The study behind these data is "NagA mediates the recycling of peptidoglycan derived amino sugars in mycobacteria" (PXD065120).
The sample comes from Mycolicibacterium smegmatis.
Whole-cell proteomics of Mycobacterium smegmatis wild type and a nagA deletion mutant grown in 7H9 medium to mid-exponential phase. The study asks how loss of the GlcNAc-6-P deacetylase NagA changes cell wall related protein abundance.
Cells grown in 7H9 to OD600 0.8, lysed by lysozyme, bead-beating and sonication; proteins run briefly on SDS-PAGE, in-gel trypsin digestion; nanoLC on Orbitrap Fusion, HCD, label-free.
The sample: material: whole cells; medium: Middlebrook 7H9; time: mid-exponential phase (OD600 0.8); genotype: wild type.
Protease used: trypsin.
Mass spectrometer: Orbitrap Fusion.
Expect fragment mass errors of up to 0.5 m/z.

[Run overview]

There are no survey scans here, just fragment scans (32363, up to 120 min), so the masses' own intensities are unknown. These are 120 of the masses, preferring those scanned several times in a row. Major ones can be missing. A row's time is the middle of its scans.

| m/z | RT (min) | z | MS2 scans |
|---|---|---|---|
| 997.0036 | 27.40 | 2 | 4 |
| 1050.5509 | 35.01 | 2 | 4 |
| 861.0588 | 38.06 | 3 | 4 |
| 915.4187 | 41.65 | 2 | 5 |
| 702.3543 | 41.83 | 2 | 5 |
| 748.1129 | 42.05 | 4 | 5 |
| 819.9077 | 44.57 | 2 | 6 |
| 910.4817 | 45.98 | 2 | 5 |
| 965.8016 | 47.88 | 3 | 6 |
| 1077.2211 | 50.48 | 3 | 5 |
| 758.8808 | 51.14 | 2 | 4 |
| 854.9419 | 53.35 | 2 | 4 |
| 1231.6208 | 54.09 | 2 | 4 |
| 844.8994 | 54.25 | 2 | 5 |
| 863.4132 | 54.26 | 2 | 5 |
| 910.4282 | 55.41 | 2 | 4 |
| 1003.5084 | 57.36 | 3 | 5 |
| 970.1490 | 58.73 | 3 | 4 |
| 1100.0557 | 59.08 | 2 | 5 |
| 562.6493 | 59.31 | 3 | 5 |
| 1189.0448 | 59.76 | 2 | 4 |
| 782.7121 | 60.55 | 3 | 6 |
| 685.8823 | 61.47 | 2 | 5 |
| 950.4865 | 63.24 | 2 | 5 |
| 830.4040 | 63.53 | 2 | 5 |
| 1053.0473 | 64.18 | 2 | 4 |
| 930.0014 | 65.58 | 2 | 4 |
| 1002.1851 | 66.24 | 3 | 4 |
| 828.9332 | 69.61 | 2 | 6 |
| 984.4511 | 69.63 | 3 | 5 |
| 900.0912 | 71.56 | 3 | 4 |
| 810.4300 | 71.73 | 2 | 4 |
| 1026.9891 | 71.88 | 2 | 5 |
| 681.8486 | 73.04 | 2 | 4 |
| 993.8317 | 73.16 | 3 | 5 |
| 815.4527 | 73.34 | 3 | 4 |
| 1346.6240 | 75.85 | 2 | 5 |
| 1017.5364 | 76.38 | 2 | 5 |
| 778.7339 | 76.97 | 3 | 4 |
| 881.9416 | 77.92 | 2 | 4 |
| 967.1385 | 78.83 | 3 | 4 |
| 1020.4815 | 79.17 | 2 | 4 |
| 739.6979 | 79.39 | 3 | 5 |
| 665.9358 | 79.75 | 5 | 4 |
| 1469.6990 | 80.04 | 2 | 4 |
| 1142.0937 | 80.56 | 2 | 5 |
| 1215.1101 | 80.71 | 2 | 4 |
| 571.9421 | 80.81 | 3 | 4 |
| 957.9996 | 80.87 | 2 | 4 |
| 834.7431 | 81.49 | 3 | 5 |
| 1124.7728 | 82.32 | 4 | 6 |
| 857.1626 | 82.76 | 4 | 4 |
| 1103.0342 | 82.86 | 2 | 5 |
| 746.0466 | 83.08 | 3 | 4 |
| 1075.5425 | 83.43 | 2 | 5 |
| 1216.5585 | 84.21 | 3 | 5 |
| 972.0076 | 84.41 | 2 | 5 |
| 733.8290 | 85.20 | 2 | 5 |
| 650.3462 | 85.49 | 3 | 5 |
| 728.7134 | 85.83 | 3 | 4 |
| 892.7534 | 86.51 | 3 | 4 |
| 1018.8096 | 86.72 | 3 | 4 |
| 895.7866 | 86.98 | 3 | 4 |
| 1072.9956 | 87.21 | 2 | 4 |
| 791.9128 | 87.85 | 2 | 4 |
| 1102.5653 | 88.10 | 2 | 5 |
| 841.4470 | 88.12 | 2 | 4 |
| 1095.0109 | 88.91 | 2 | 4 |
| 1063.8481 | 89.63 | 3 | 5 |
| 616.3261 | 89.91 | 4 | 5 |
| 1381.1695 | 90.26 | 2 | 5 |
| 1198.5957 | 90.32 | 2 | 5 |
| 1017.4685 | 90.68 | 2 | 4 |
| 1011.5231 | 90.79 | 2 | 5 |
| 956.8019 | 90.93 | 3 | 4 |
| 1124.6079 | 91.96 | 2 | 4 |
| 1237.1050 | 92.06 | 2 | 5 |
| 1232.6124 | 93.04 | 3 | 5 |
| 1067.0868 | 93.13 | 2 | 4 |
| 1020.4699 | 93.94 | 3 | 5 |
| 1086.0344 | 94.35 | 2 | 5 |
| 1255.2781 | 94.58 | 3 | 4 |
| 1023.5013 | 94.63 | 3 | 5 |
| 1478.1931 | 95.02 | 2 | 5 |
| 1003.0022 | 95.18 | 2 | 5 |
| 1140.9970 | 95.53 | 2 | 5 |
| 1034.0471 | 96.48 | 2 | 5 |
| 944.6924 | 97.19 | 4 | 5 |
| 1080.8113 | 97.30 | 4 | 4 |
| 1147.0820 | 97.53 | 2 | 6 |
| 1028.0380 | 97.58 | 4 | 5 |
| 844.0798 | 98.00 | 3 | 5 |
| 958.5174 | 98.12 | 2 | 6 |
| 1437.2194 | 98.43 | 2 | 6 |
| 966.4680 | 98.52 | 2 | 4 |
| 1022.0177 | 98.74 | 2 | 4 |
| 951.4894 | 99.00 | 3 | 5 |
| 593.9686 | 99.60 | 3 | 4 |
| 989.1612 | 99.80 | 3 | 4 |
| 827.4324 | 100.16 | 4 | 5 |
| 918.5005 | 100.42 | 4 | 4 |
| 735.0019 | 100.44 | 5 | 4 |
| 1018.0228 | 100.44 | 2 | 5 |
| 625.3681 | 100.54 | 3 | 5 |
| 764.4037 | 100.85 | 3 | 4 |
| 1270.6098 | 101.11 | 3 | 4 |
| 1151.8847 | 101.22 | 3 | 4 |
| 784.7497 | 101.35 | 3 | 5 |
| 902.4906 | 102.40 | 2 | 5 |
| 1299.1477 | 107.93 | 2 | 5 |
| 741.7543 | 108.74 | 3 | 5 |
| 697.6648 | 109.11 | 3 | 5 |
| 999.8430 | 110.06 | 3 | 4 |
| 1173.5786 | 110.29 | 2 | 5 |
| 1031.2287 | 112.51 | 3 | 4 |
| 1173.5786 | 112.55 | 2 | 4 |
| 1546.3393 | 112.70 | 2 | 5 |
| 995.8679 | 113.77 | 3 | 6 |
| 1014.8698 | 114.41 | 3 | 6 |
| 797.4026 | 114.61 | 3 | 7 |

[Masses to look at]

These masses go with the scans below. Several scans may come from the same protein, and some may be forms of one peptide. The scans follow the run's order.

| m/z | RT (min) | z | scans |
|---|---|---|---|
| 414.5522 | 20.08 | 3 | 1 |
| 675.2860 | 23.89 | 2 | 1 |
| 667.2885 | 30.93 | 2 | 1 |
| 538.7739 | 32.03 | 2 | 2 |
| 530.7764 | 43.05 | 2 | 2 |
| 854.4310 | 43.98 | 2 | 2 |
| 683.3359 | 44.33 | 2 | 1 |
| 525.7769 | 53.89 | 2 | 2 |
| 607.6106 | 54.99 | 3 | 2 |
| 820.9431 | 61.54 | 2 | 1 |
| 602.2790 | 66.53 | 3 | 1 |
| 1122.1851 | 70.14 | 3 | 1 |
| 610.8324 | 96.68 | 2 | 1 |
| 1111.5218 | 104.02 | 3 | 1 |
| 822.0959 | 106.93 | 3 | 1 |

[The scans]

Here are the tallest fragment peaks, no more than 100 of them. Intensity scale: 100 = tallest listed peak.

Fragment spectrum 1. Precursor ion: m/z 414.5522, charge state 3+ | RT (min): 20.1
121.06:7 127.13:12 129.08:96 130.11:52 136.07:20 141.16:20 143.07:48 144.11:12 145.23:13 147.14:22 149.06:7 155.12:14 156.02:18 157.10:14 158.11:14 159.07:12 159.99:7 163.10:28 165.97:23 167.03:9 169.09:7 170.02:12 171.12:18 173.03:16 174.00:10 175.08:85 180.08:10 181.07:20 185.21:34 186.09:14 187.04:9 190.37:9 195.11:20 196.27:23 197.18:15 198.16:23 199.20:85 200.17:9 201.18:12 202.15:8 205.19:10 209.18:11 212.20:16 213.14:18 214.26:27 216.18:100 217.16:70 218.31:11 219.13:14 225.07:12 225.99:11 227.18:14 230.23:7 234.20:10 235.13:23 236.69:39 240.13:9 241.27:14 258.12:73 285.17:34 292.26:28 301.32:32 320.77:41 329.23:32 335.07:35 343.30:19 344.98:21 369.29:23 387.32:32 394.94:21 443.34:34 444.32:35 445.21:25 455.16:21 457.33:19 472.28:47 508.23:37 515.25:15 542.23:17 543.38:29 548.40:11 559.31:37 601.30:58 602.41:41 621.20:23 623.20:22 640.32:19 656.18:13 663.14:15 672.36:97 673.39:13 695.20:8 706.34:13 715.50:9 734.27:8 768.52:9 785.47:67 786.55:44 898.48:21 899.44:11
Match: KSQILAEHC(cam)R (prob. 99%)
Source protein: Luciferase-like protein (MSMEI_5564, I7GFN4)
Annotated peaks: 175.08 (y1), 335.07 (y2), 472.28 (y3), 236.69 (y3 2+), 601.30 (y4), 301.32 (y4 2+), 672.36 (y5), 785.47 (y6), 898.48 (y7), 216.18 (b2), 457.33 (b4), 198.16 (b2-H2O), 673.39 (y5 M+1), 786.55 (y6 M+1), 899.44 (y7 M+1)

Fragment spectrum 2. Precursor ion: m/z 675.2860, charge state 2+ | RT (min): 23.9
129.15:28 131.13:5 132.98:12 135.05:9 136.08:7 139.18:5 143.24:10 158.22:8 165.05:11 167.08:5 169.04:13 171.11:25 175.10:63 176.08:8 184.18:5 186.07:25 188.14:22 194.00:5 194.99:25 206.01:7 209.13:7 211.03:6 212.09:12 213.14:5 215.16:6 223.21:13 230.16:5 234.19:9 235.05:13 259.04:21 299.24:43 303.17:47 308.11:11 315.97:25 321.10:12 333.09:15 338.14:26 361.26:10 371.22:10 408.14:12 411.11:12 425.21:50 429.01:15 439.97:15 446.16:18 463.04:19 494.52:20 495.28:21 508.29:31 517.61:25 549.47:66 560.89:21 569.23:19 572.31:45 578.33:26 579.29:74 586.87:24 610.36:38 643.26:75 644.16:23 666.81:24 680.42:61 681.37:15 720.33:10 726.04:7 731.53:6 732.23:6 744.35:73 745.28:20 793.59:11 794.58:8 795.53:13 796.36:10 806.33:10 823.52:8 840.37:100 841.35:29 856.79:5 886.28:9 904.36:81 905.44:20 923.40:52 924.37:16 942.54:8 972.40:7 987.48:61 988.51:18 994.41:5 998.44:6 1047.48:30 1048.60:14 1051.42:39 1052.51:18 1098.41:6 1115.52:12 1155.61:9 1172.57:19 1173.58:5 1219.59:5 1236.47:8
Match: LGQM(ox)C(cam)TAM(ox)SYR (prob. 99%)
Source protein: Luciferase-like protein (MSMEI_5564, I7GFN4)
Annotated peaks: 175.10 (y1), 338.14 (y2), 425.21 (y3), 572.31 (y4), 643.26 (y5), 744.35 (y6), 904.36 (y7), 1051.42 (y8), 1236.47 (y10), 171.11 (b2), 299.24 (b3), 446.16 (b4), 158.22 (y1-NH3), 408.14 (y3-NH3), 1219.59 (y10-NH3), 994.41 (b9-H2O), 136.08 (imm Y), 644.16 (y5 M+1), 745.28 (y6 M+1), 905.44 (y7 M+1), 1052.51 (y8 M+1)

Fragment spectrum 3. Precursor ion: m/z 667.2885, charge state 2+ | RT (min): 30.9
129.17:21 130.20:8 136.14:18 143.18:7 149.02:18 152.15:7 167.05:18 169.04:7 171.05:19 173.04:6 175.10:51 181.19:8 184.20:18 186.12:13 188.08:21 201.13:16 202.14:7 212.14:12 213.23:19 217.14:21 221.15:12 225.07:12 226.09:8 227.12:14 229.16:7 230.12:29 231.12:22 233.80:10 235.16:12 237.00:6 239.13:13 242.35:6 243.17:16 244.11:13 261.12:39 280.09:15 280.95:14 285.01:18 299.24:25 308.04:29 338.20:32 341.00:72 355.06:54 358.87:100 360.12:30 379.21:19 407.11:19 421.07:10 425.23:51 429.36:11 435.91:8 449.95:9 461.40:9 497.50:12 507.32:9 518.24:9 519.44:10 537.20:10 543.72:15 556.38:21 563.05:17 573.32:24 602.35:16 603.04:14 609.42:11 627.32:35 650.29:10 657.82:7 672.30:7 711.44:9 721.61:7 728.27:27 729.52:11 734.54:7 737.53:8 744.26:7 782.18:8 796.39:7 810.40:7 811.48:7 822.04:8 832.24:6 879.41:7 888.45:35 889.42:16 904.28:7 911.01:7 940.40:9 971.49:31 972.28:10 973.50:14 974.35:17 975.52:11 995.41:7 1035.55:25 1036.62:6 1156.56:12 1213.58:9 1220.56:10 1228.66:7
Relative to scan 2, the neutral mass is about 15.99 Da lighter. Recurring here: scan 2's b2, b3, y1, y2 and y3. Shifted by that mass: scan 2's y4 to 556.38, y5 to 627.32, y6 to 728.27, y7 to 888.45, y8 to 1035.55.
Match: LGQM(ox)C(cam)TAMSYR (prob. 99%)
Source protein: Luciferase-like protein (MSMEI_5564, I7GFN4)
Annotated peaks: 175.10 (y1), 338.20 (y2), 425.23 (y3), 556.38 (y4), 627.32 (y5), 728.27 (y6), 888.45 (y7), 1035.55 (y8), 518.24 (y8 2+), 1220.56 (y10), 171.05 (b2), 299.24 (b3), 143.18 (a2), 136.14 (imm Y), 889.42 (y7 M+1), 1036.62 (y8 M+1)

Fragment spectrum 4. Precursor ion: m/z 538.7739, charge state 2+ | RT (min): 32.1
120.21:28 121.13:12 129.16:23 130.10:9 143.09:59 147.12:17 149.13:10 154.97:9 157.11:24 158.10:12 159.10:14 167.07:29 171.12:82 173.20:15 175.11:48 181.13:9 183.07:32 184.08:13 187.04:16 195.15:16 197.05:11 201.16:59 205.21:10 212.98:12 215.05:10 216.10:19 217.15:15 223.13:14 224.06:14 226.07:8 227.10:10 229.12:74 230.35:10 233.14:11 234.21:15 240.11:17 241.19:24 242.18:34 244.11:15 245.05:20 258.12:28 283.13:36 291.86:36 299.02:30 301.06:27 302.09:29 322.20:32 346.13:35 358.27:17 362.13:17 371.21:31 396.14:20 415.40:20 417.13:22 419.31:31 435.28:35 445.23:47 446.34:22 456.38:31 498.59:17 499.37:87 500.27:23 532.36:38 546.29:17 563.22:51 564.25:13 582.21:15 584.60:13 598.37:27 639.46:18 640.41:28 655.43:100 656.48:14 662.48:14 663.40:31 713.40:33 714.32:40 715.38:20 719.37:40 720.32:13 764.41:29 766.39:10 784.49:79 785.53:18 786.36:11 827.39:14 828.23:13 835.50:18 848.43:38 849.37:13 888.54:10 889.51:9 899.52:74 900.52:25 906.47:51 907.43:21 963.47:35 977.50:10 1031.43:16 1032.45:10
Match: LDEGVQIM(ox)R (prob. 90%)
Source protein: Luciferase-like protein (MSMEI_5564, I7GFN4)
Annotated peaks: 175.11 (y1), 322.20 (y2), 435.28 (y3), 563.22 (y4), 662.48 (y5), 719.37 (y6), 848.43 (y7), 963.47 (y8), 229.12 (b2), 358.27 (b3), 157.11 (y1-H2O), 546.29 (y4-NH3), 201.16 (a2), 564.25 (y4 M+1), 720.32 (y6 M+1), 849.37 (y7 M+1)

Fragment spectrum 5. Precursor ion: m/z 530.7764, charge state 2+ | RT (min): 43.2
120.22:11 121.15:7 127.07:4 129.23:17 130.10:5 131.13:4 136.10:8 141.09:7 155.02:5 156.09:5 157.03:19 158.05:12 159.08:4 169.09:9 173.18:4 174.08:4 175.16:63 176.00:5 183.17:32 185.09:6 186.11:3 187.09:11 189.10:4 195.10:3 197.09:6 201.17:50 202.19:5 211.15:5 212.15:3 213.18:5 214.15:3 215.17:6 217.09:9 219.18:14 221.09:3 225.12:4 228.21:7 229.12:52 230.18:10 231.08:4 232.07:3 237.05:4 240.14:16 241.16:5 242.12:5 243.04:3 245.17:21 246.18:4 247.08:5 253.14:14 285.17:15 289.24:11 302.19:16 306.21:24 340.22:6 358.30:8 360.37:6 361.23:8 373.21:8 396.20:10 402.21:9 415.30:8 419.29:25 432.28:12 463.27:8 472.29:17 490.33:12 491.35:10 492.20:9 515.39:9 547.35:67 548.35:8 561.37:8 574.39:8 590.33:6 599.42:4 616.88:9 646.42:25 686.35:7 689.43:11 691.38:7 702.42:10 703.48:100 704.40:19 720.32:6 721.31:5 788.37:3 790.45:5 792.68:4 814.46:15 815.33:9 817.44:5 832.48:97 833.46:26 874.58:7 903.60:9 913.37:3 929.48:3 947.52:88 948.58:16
Compared with scan 4, this peptide measures about 16.00 Da lighter. Recurring here: scan 4's b2, b3 and y1. Moved by the same mass: scan 4's y2 to 306.21, y3 to 419.29, y4 to 547.35, y5 to 646.42, y6 to 703.48.
Match: LDEGVQIMR (prob. 99%)
Source protein: Luciferase-like protein (MSMEI_5564, I7GFN4)
Annotated peaks: 175.16 (y1), 306.21 (y2), 419.29 (y3), 547.35 (y4), 646.42 (y5), 703.48 (y6), 832.48 (y7), 947.52 (y8), 229.12 (b2), 358.30 (b3), 415.30 (b4), 814.46 (y7-H2O), 929.48 (y8-H2O), 211.15 (b2-H2O), 340.22 (b3-H2O), 201.17 (a2), 548.35 (y4 M+1), 704.40 (y6 M+1), 815.33 (y7-H2O M+1), 833.46 (y7 M+1), 948.58 (y8 M+1)

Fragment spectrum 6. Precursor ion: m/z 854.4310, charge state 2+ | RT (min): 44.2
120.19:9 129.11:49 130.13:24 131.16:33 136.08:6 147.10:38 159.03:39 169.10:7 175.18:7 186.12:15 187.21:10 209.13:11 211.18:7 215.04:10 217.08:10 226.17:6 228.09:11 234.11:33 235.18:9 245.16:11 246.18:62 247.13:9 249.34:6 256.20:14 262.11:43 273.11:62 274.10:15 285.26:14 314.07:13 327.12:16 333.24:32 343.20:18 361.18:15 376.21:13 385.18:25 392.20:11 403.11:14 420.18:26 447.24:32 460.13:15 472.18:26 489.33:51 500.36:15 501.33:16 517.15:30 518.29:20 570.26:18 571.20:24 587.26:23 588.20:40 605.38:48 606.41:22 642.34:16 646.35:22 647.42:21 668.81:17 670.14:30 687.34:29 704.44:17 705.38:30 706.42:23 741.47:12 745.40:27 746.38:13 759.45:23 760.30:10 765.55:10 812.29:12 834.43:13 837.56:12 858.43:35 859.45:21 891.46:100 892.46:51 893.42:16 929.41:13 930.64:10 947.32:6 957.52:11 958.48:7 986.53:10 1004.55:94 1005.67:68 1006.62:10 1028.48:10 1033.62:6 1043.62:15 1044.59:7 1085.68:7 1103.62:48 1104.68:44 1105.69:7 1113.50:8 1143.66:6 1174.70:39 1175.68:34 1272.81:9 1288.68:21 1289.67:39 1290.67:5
Match: SANFNAVIGESEKDVK (prob. 99%)
Source protein: Luciferase-like protein (MSMEI_5564, I7GFN4)
Annotated peaks: 147.10 (y1), 246.18 (y2), 361.18 (y3), 489.33 (y4), 705.38 (y6), 834.43 (y7), 891.46 (y8), 1004.55 (y9), 1103.62 (y10), 1174.70 (y11), 1288.68 (y12), 159.03 (b2), 273.11 (b3), 420.18 (b4), 605.38 (b6), 704.44 (b7), 129.11 (y1-H2O), 228.09 (y2-H2O), 343.20 (y3-H2O), 1085.68 (y10-H2O), 256.20 (b3-NH3), 403.11 (b4-NH3), 517.15 (b5-NH3), 587.26 (b6-H2O), 131.16 (a2), 245.16 (a3), 392.20 (a4), 588.20 (b6-NH3 or y11 2+), 687.34 (b7-NH3 or y6-H2O), 986.53 (y9-H2O or b10-NH3), 120.19 (imm F), 606.41 (b6 M+1), 892.46 (y8 M+1), 1005.67 (y9 M+1), 1175.68 (y11 M+1)

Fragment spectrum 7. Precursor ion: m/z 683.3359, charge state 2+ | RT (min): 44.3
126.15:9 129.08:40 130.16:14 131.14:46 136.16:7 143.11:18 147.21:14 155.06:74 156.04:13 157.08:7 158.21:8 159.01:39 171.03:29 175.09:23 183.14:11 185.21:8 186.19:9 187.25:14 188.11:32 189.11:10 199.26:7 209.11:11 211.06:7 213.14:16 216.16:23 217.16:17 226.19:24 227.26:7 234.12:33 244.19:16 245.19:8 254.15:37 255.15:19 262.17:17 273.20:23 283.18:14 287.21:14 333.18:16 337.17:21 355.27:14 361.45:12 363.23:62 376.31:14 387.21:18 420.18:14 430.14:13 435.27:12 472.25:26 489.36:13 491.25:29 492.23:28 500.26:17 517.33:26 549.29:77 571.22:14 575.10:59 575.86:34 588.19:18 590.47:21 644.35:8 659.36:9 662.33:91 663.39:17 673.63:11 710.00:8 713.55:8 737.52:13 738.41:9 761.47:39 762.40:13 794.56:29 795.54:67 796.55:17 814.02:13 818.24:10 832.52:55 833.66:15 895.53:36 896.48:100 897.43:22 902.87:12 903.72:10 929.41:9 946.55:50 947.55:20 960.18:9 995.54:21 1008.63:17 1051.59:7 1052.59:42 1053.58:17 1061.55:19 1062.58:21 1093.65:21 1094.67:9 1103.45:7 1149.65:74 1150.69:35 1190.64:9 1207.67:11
Against scan 6, this peptide measures about 342.19 Da lighter. Recurring here: that scan's b2, b3, b4 and y1. Shifted by that mass: that scan's y6 to 363.23 (y3 here), y7 to 492.23 (y4 here), y8 to 549.29 (y5 here), y9 to 662.33 (y6 here), y10 to 761.47 (y7 here).
Match: SANFNAVIGESEK (prob. 98%)
Source protein: Luciferase-like protein (MSMEI_5564, I7GFN4)
Annotated peaks: 147.21 (y1), 363.23 (y3), 492.23 (y4), 549.29 (y5), 662.33 (y6), 761.47 (y7), 832.52 (y8), 946.55 (y9), 1093.65 (y10), 1207.67 (y11), 159.01 (b2), 273.20 (b3), 420.18 (b4), 129.08 (y1-H2O), 644.35 (y6-H2O), 1190.64 (y11-NH3), 517.33 (b5-NH3), 131.14 (a2), 1062.58 (a11), 663.39 (y6 M+1), 762.40 (y7 M+1), 833.66 (y8 M+1), 947.55 (y9 M+1), 1094.67 (y10 M+1)

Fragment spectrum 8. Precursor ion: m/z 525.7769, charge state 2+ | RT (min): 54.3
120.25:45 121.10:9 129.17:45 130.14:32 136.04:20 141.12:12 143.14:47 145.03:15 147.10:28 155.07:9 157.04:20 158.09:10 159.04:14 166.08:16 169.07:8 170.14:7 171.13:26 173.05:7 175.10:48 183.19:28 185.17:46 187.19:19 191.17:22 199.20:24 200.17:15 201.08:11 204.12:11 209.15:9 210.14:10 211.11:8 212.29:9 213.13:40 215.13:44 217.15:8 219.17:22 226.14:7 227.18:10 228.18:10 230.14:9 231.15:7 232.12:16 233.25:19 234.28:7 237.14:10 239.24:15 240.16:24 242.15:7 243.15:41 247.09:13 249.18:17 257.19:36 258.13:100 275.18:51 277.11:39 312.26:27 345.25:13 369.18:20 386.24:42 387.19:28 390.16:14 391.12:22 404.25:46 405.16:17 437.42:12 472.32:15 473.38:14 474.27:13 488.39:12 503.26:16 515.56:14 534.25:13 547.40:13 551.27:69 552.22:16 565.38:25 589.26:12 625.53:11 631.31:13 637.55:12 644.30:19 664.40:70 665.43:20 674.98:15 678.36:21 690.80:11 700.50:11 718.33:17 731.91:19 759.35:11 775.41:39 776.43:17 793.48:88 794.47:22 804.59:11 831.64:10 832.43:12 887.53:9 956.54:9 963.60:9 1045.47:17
Match: SGIELFEQK (prob. 99%)
Source protein: Luciferase-like protein (MSMEI_5564, I7GFN4)
Annotated peaks: 147.10 (y1), 275.18 (y2), 404.25 (y3), 551.27 (y4), 664.40 (y5), 793.48 (y6), 963.60 (y8), 145.03 (b2), 258.13 (b3), 129.17 (y1-H2O), 257.19 (y2-H2O), 386.24 (y3-H2O), 534.25 (y4-NH3), 240.16 (b3-H2O), 369.18 (b4-H2O), 230.14 (a3), 120.25 (imm F), 405.16 (y3 M+1), 552.22 (y4 M+1), 665.43 (y5 M+1), 794.47 (y6 M+1)

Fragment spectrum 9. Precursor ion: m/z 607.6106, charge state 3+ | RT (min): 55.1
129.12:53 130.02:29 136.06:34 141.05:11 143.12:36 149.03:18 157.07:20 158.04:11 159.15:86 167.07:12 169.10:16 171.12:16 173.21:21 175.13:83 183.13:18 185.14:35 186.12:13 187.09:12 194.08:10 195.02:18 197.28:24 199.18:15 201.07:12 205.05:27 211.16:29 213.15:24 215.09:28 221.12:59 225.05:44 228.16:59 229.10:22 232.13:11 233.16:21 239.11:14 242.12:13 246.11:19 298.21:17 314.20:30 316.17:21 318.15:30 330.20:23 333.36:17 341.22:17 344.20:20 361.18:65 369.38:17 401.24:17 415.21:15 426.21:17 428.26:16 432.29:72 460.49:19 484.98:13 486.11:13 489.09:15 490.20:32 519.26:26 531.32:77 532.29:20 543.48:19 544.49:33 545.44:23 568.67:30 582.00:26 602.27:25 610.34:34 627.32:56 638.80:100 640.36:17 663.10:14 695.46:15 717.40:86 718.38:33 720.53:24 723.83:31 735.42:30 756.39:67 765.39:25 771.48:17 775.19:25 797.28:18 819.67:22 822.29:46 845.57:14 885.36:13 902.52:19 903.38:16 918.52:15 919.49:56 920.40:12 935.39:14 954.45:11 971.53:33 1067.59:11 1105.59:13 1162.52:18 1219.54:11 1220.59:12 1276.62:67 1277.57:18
Match: VQM(ox)GIGGGWYEHEWR (prob. 99%)
Source protein: Luciferase-like protein (MSMEI_5564, I7GFN4)
Annotated peaks: 175.13 (y1), 361.18 (y2), 490.20 (y3), 627.32 (y4), 314.20 (y4 2+), 756.39 (y5), 919.49 (y6), 1105.59 (y7), 1162.52 (y8), 582.00 (y8 2+), 1219.54 (y9), 610.34 (y9 2+), 1276.62 (y10), 638.80 (y10 2+), 695.46 (y11 2+), 723.83 (y12 2+), 797.28 (y13 2+), 228.16 (b2), 432.29 (b4), 330.20 (b7 2+), 902.52 (b9), 344.20 (y2-NH3), 211.16 (b2-NH3), 415.21 (b4-NH3), 136.06 (imm Y), 159.15 (imm W), 920.40 (y6 M+1), 1277.57 (y10 M+1)

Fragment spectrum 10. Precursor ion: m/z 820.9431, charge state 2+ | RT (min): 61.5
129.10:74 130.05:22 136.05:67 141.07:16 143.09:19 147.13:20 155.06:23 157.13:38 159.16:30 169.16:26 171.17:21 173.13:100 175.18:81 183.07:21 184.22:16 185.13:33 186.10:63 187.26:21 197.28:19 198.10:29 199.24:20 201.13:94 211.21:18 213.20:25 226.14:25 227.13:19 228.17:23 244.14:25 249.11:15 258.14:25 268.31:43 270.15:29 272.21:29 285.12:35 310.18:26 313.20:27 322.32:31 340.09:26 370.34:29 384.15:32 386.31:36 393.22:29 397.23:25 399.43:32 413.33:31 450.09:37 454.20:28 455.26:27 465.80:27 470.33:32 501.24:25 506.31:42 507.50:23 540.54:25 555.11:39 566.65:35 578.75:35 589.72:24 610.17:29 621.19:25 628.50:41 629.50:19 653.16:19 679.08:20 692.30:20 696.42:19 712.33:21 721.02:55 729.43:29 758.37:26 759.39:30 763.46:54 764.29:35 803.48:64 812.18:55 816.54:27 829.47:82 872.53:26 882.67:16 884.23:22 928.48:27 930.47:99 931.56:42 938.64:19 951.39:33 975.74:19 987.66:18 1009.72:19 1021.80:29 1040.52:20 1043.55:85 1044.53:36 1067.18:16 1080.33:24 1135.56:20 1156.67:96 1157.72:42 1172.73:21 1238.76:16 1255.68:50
Match: TVGQVLLTAHDISMR (prob. 99%)
Source protein: Glutamate 5-kinase (proB, A0R148)
Annotated peaks: 175.18 (y1), 393.22 (y3), 506.31 (y4), 621.19 (y5), 758.37 (y6), 829.47 (y7), 930.47 (y8), 465.80 (y8 2+), 1043.55 (y9), 1156.67 (y10), 578.75 (y10 2+), 1255.68 (y11), 628.50 (y11 2+), 721.02 (y13 2+), 201.13 (b2), 258.14 (b3), 386.31 (b4), 1135.56 (b11), 157.13 (y1-H2O), 183.07 (b2-H2O), 173.13 (a2), 812.18 (precursor-H2O 2+), 931.56 (y8 M+1), 1044.53 (y9 M+1), 1157.72 (y10 M+1)

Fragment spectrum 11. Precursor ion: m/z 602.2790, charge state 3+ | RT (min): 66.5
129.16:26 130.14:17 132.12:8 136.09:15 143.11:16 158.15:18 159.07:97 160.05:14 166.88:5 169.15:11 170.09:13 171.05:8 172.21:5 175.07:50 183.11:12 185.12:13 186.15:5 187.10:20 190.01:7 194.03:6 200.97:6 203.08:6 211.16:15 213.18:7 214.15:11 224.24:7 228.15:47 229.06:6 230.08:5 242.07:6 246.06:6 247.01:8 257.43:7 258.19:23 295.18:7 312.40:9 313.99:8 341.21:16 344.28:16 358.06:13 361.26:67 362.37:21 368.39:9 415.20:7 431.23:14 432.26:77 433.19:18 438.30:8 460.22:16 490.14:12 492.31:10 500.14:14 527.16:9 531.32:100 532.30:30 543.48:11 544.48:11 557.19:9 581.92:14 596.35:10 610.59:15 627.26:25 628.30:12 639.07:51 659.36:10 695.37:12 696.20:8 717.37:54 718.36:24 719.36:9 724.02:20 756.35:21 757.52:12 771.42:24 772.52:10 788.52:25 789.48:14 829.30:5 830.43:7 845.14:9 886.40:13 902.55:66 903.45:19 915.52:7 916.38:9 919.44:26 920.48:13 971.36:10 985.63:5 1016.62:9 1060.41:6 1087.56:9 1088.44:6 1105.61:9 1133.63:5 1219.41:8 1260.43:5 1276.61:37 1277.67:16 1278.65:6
Relative to scan 9, the neutral mass is about 15.99 Da lighter. The peaks in common include scan 9's y7, y8 2+, y9, y9 2+, y10, y10 2+, y11 2+ and y12 2+. Shifted by that mass: scan 9's b9 to 886.40.
Match: VQMGIGGGWYEHEWR (prob. 99%)
Source protein: Luciferase-like protein (MSMEI_5564, I7GFN4)
Annotated peaks: 175.07 (y1), 361.26 (y2), 490.14 (y3), 627.26 (y4), 756.35 (y5), 919.44 (y6), 460.22 (y6 2+), 1105.61 (y7), 581.92 (y8 2+), 1219.41 (y9), 610.59 (y9 2+), 1276.61 (y10), 639.07 (y10 2+), 695.37 (y11 2+), 724.02 (y12 2+), 228.15 (b2), 886.40 (b9), 158.15 (y1-NH3), 211.16 (b2-NH3), 341.21 (b3-H2O), 596.35 (precursor-H2O 3+), 136.09 (imm Y), 159.07 (imm W), 362.37 (y2 M+1), 628.30 (y4 M+1), 757.52 (y5 M+1), 920.48 (y6 M+1), 1277.67 (y10 M+1)

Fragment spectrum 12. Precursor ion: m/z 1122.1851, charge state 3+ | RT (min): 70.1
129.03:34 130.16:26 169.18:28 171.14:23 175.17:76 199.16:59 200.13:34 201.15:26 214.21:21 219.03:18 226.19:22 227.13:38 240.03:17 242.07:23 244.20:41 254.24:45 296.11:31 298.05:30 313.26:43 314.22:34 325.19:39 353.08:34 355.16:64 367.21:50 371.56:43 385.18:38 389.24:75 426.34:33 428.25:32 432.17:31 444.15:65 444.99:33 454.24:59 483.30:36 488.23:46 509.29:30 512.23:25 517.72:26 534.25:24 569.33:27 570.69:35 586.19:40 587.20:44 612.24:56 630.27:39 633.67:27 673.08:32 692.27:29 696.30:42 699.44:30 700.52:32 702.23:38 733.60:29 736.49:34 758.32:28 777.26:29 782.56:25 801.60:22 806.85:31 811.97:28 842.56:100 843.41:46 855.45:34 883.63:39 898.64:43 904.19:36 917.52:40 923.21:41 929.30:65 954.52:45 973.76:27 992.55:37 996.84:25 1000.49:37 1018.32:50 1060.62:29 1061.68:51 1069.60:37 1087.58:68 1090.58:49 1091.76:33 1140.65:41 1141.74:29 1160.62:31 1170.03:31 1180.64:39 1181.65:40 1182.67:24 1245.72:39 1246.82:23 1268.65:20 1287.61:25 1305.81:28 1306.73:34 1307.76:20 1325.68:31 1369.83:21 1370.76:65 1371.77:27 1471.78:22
Match: QSPVAGEDAVDAM(ox)LSTM(ox)SAPESASGTPEQVIEK (prob. 90%)
Source protein: Luciferase-like protein (MSMEI_5564, I7GFN4)
Annotated peaks: 389.24 (y3), 488.23 (y4), 842.56 (y7), 1000.49 (y9), 1087.58 (y10), 1245.72 (y12), 1471.78 (y14), 313.26 (b3), 483.30 (b5), 855.45 (b9), 954.52 (b10), 1069.60 (b11), 1140.65 (b12), 1287.61 (b13), 1060.62 (b21 2+), 843.41 (y7 M+1), 1141.74 (b12 M+1), 1246.82 (y12 M+1)

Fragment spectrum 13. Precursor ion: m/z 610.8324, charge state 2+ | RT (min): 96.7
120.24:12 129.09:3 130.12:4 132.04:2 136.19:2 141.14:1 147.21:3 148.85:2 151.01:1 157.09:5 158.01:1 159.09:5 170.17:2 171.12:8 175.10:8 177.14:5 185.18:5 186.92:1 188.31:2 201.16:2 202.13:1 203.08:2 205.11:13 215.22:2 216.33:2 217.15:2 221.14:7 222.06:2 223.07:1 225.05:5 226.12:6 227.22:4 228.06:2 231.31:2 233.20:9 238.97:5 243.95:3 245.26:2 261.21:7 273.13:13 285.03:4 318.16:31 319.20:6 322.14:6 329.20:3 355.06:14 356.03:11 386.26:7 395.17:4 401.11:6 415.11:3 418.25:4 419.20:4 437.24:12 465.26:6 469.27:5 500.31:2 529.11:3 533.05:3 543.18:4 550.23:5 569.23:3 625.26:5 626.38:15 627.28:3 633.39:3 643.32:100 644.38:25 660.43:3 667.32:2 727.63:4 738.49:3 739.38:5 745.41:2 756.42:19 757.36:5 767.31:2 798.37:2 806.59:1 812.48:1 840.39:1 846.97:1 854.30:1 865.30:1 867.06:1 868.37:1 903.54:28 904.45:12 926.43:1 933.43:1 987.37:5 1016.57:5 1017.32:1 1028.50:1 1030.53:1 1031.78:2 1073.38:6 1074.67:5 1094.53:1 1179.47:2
Match: FGLFIPQGWR (prob. 99%)
Source protein: Luciferase-like protein (MSMEI_5564, I7GFN4)
Annotated peaks: 175.10 (y1), 418.25 (y3), 643.32 (y5), 322.14 (y5 2+), 756.42 (y6), 903.54 (y7), 1016.57 (y8), 205.11 (b2), 318.16 (b3), 465.26 (b4), 157.09 (y1-H2O), 401.11 (y3-NH3), 626.38 (y5-NH3), 739.38 (y6-NH3), 177.14 (a2), 437.24 (a4), 159.09 (imm W), 627.28 (y5-NH3 M+1), 644.38 (y5 M+1), 757.36 (y6 M+1), 904.45 (y7 M+1)

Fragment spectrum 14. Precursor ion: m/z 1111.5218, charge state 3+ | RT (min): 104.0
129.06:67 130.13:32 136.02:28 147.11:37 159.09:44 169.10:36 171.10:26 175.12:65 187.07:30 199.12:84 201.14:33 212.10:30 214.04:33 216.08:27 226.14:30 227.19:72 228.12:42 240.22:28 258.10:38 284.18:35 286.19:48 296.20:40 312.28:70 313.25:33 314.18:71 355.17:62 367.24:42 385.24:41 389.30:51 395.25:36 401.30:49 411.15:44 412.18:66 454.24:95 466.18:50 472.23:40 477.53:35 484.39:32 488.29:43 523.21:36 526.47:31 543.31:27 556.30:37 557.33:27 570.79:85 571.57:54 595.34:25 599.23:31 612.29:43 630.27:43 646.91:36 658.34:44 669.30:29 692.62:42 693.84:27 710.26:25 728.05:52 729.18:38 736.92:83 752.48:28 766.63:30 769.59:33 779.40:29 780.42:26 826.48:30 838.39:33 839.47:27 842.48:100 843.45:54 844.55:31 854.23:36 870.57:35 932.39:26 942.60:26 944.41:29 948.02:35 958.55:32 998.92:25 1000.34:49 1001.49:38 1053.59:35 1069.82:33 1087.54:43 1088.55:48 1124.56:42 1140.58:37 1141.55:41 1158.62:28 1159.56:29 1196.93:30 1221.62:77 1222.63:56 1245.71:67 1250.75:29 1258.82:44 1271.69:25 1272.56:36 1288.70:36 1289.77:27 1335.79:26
Compared with scan 12, this peptide measures about 31.99 Da lighter. The peaks in common include scan 12's b12, y3, y4, y7, y9, y10 and y12.
Match: QSPVAGEDAVDAMLSTMSAPESASGTPEQVIEK (prob. 99%)
Source protein: Luciferase-like protein (MSMEI_5564, I7GFN4)
Annotated peaks: 147.11 (y1), 389.30 (y3), 488.29 (y4), 842.48 (y7), 1000.34 (y9), 1087.54 (y10), 1158.62 (y11), 1245.71 (y12), 216.08 (b2), 412.18 (b4), 669.30 (b7), 1140.58 (b12), 1271.69 (b13), 843.45 (y7 M+1), 1001.49 (y9 M+1)

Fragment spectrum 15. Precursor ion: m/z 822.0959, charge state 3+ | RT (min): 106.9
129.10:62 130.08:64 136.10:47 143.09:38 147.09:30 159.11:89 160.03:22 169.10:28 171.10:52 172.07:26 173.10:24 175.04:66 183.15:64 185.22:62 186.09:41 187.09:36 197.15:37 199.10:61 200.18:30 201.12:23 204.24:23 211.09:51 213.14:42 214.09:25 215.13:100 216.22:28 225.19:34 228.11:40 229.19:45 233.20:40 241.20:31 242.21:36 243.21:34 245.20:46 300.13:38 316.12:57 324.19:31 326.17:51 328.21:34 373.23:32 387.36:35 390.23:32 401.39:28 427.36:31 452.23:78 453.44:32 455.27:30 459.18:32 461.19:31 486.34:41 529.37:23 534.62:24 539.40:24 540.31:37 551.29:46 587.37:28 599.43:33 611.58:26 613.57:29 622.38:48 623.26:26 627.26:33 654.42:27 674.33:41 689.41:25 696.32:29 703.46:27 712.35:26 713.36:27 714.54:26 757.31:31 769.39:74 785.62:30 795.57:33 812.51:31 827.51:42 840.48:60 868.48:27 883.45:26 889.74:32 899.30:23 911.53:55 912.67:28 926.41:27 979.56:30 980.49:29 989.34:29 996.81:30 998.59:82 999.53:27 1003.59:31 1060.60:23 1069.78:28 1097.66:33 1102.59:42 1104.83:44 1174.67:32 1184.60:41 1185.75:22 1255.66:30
Match: QAAASVGQVALVNAWSAAFAVYNR (prob. 99%)
Source protein: Glutamate 5-kinase (proB, A0R148)
Annotated peaks: 175.04 (y1), 452.23 (y3), 551.29 (y4), 622.38 (y5), 769.39 (y6), 840.48 (y7), 911.53 (y8), 998.59 (y9), 1184.60 (y10), 1255.66 (y11), 1097.66 (y21 2+), 713.36 (b8), 812.51 (b9), 883.45 (b10), 324.19 (b4-H2O), 696.32 (b8-NH3), 539.40 (b12-H2O 2+), 136.10 (imm Y), 159.11 (imm W), 912.67 (y8 M+1), 999.53 (y9 M+1), 1185.75 (y10 M+1)

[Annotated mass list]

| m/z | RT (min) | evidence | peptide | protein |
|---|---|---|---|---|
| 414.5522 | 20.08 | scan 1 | KSQILAEHC(cam)R | Luciferase-like protein (I7GFN4) |
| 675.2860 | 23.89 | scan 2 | LGQM(ox)C(cam)TAM(ox)SYR | Luciferase-like protein (I7GFN4) |
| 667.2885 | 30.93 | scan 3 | LGQM(ox)C(cam)TAMSYR | Luciferase-like protein (I7GFN4) |
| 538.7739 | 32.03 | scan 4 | LDEGVQIM(ox)R | Luciferase-like protein (I7GFN4) |
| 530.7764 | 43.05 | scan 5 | LDEGVQIMR | Luciferase-like protein (I7GFN4) |
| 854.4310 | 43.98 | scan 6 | SANFNAVIGESEKDVK | Luciferase-like protein (I7GFN4) |
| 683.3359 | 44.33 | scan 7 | SANFNAVIGESEK | Luciferase-like protein (I7GFN4) |
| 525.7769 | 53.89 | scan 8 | SGIELFEQK | Luciferase-like protein (I7GFN4) |
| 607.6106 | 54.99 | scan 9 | VQM(ox)GIGGGWYEHEWR | Luciferase-like protein (I7GFN4) |
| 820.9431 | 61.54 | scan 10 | TVGQVLLTAHDISMR | proB |
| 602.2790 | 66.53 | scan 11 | VQMGIGGGWYEHEWR | Luciferase-like protein (I7GFN4) |
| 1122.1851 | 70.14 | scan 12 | QSPVAGEDAVDAM(ox)LSTM(ox)SAPESASGTPEQVIEK | Luciferase-like protein (I7GFN4) |
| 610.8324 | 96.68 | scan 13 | FGLFIPQGWR | Luciferase-like protein (I7GFN4) |
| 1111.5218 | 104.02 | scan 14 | QSPVAGEDAVDAMLSTMSAPESASGTPEQVIEK | Luciferase-like protein (I7GFN4) |
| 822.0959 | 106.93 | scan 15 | QAAASVGQVALVNAWSAAFAVYNR | proB |

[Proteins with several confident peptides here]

- Scans 1, 2, 3, 4, 5, 6, 7, 8, 9, 11, 12, 13 and 14: 9 peptides of Luciferase-like protein (MSMEI_5564, I7GFN4). These scans cover residues 3-12, 79-89, 109-123, 139-147, 214-223, 235-250, 260-292 and 316-324 of its 330 residues.
- Scans 10 and 15: 2 peptides of Glutamate 5-kinase (proB, A0R148). These scans cover residues 80-118 of its 370 residues.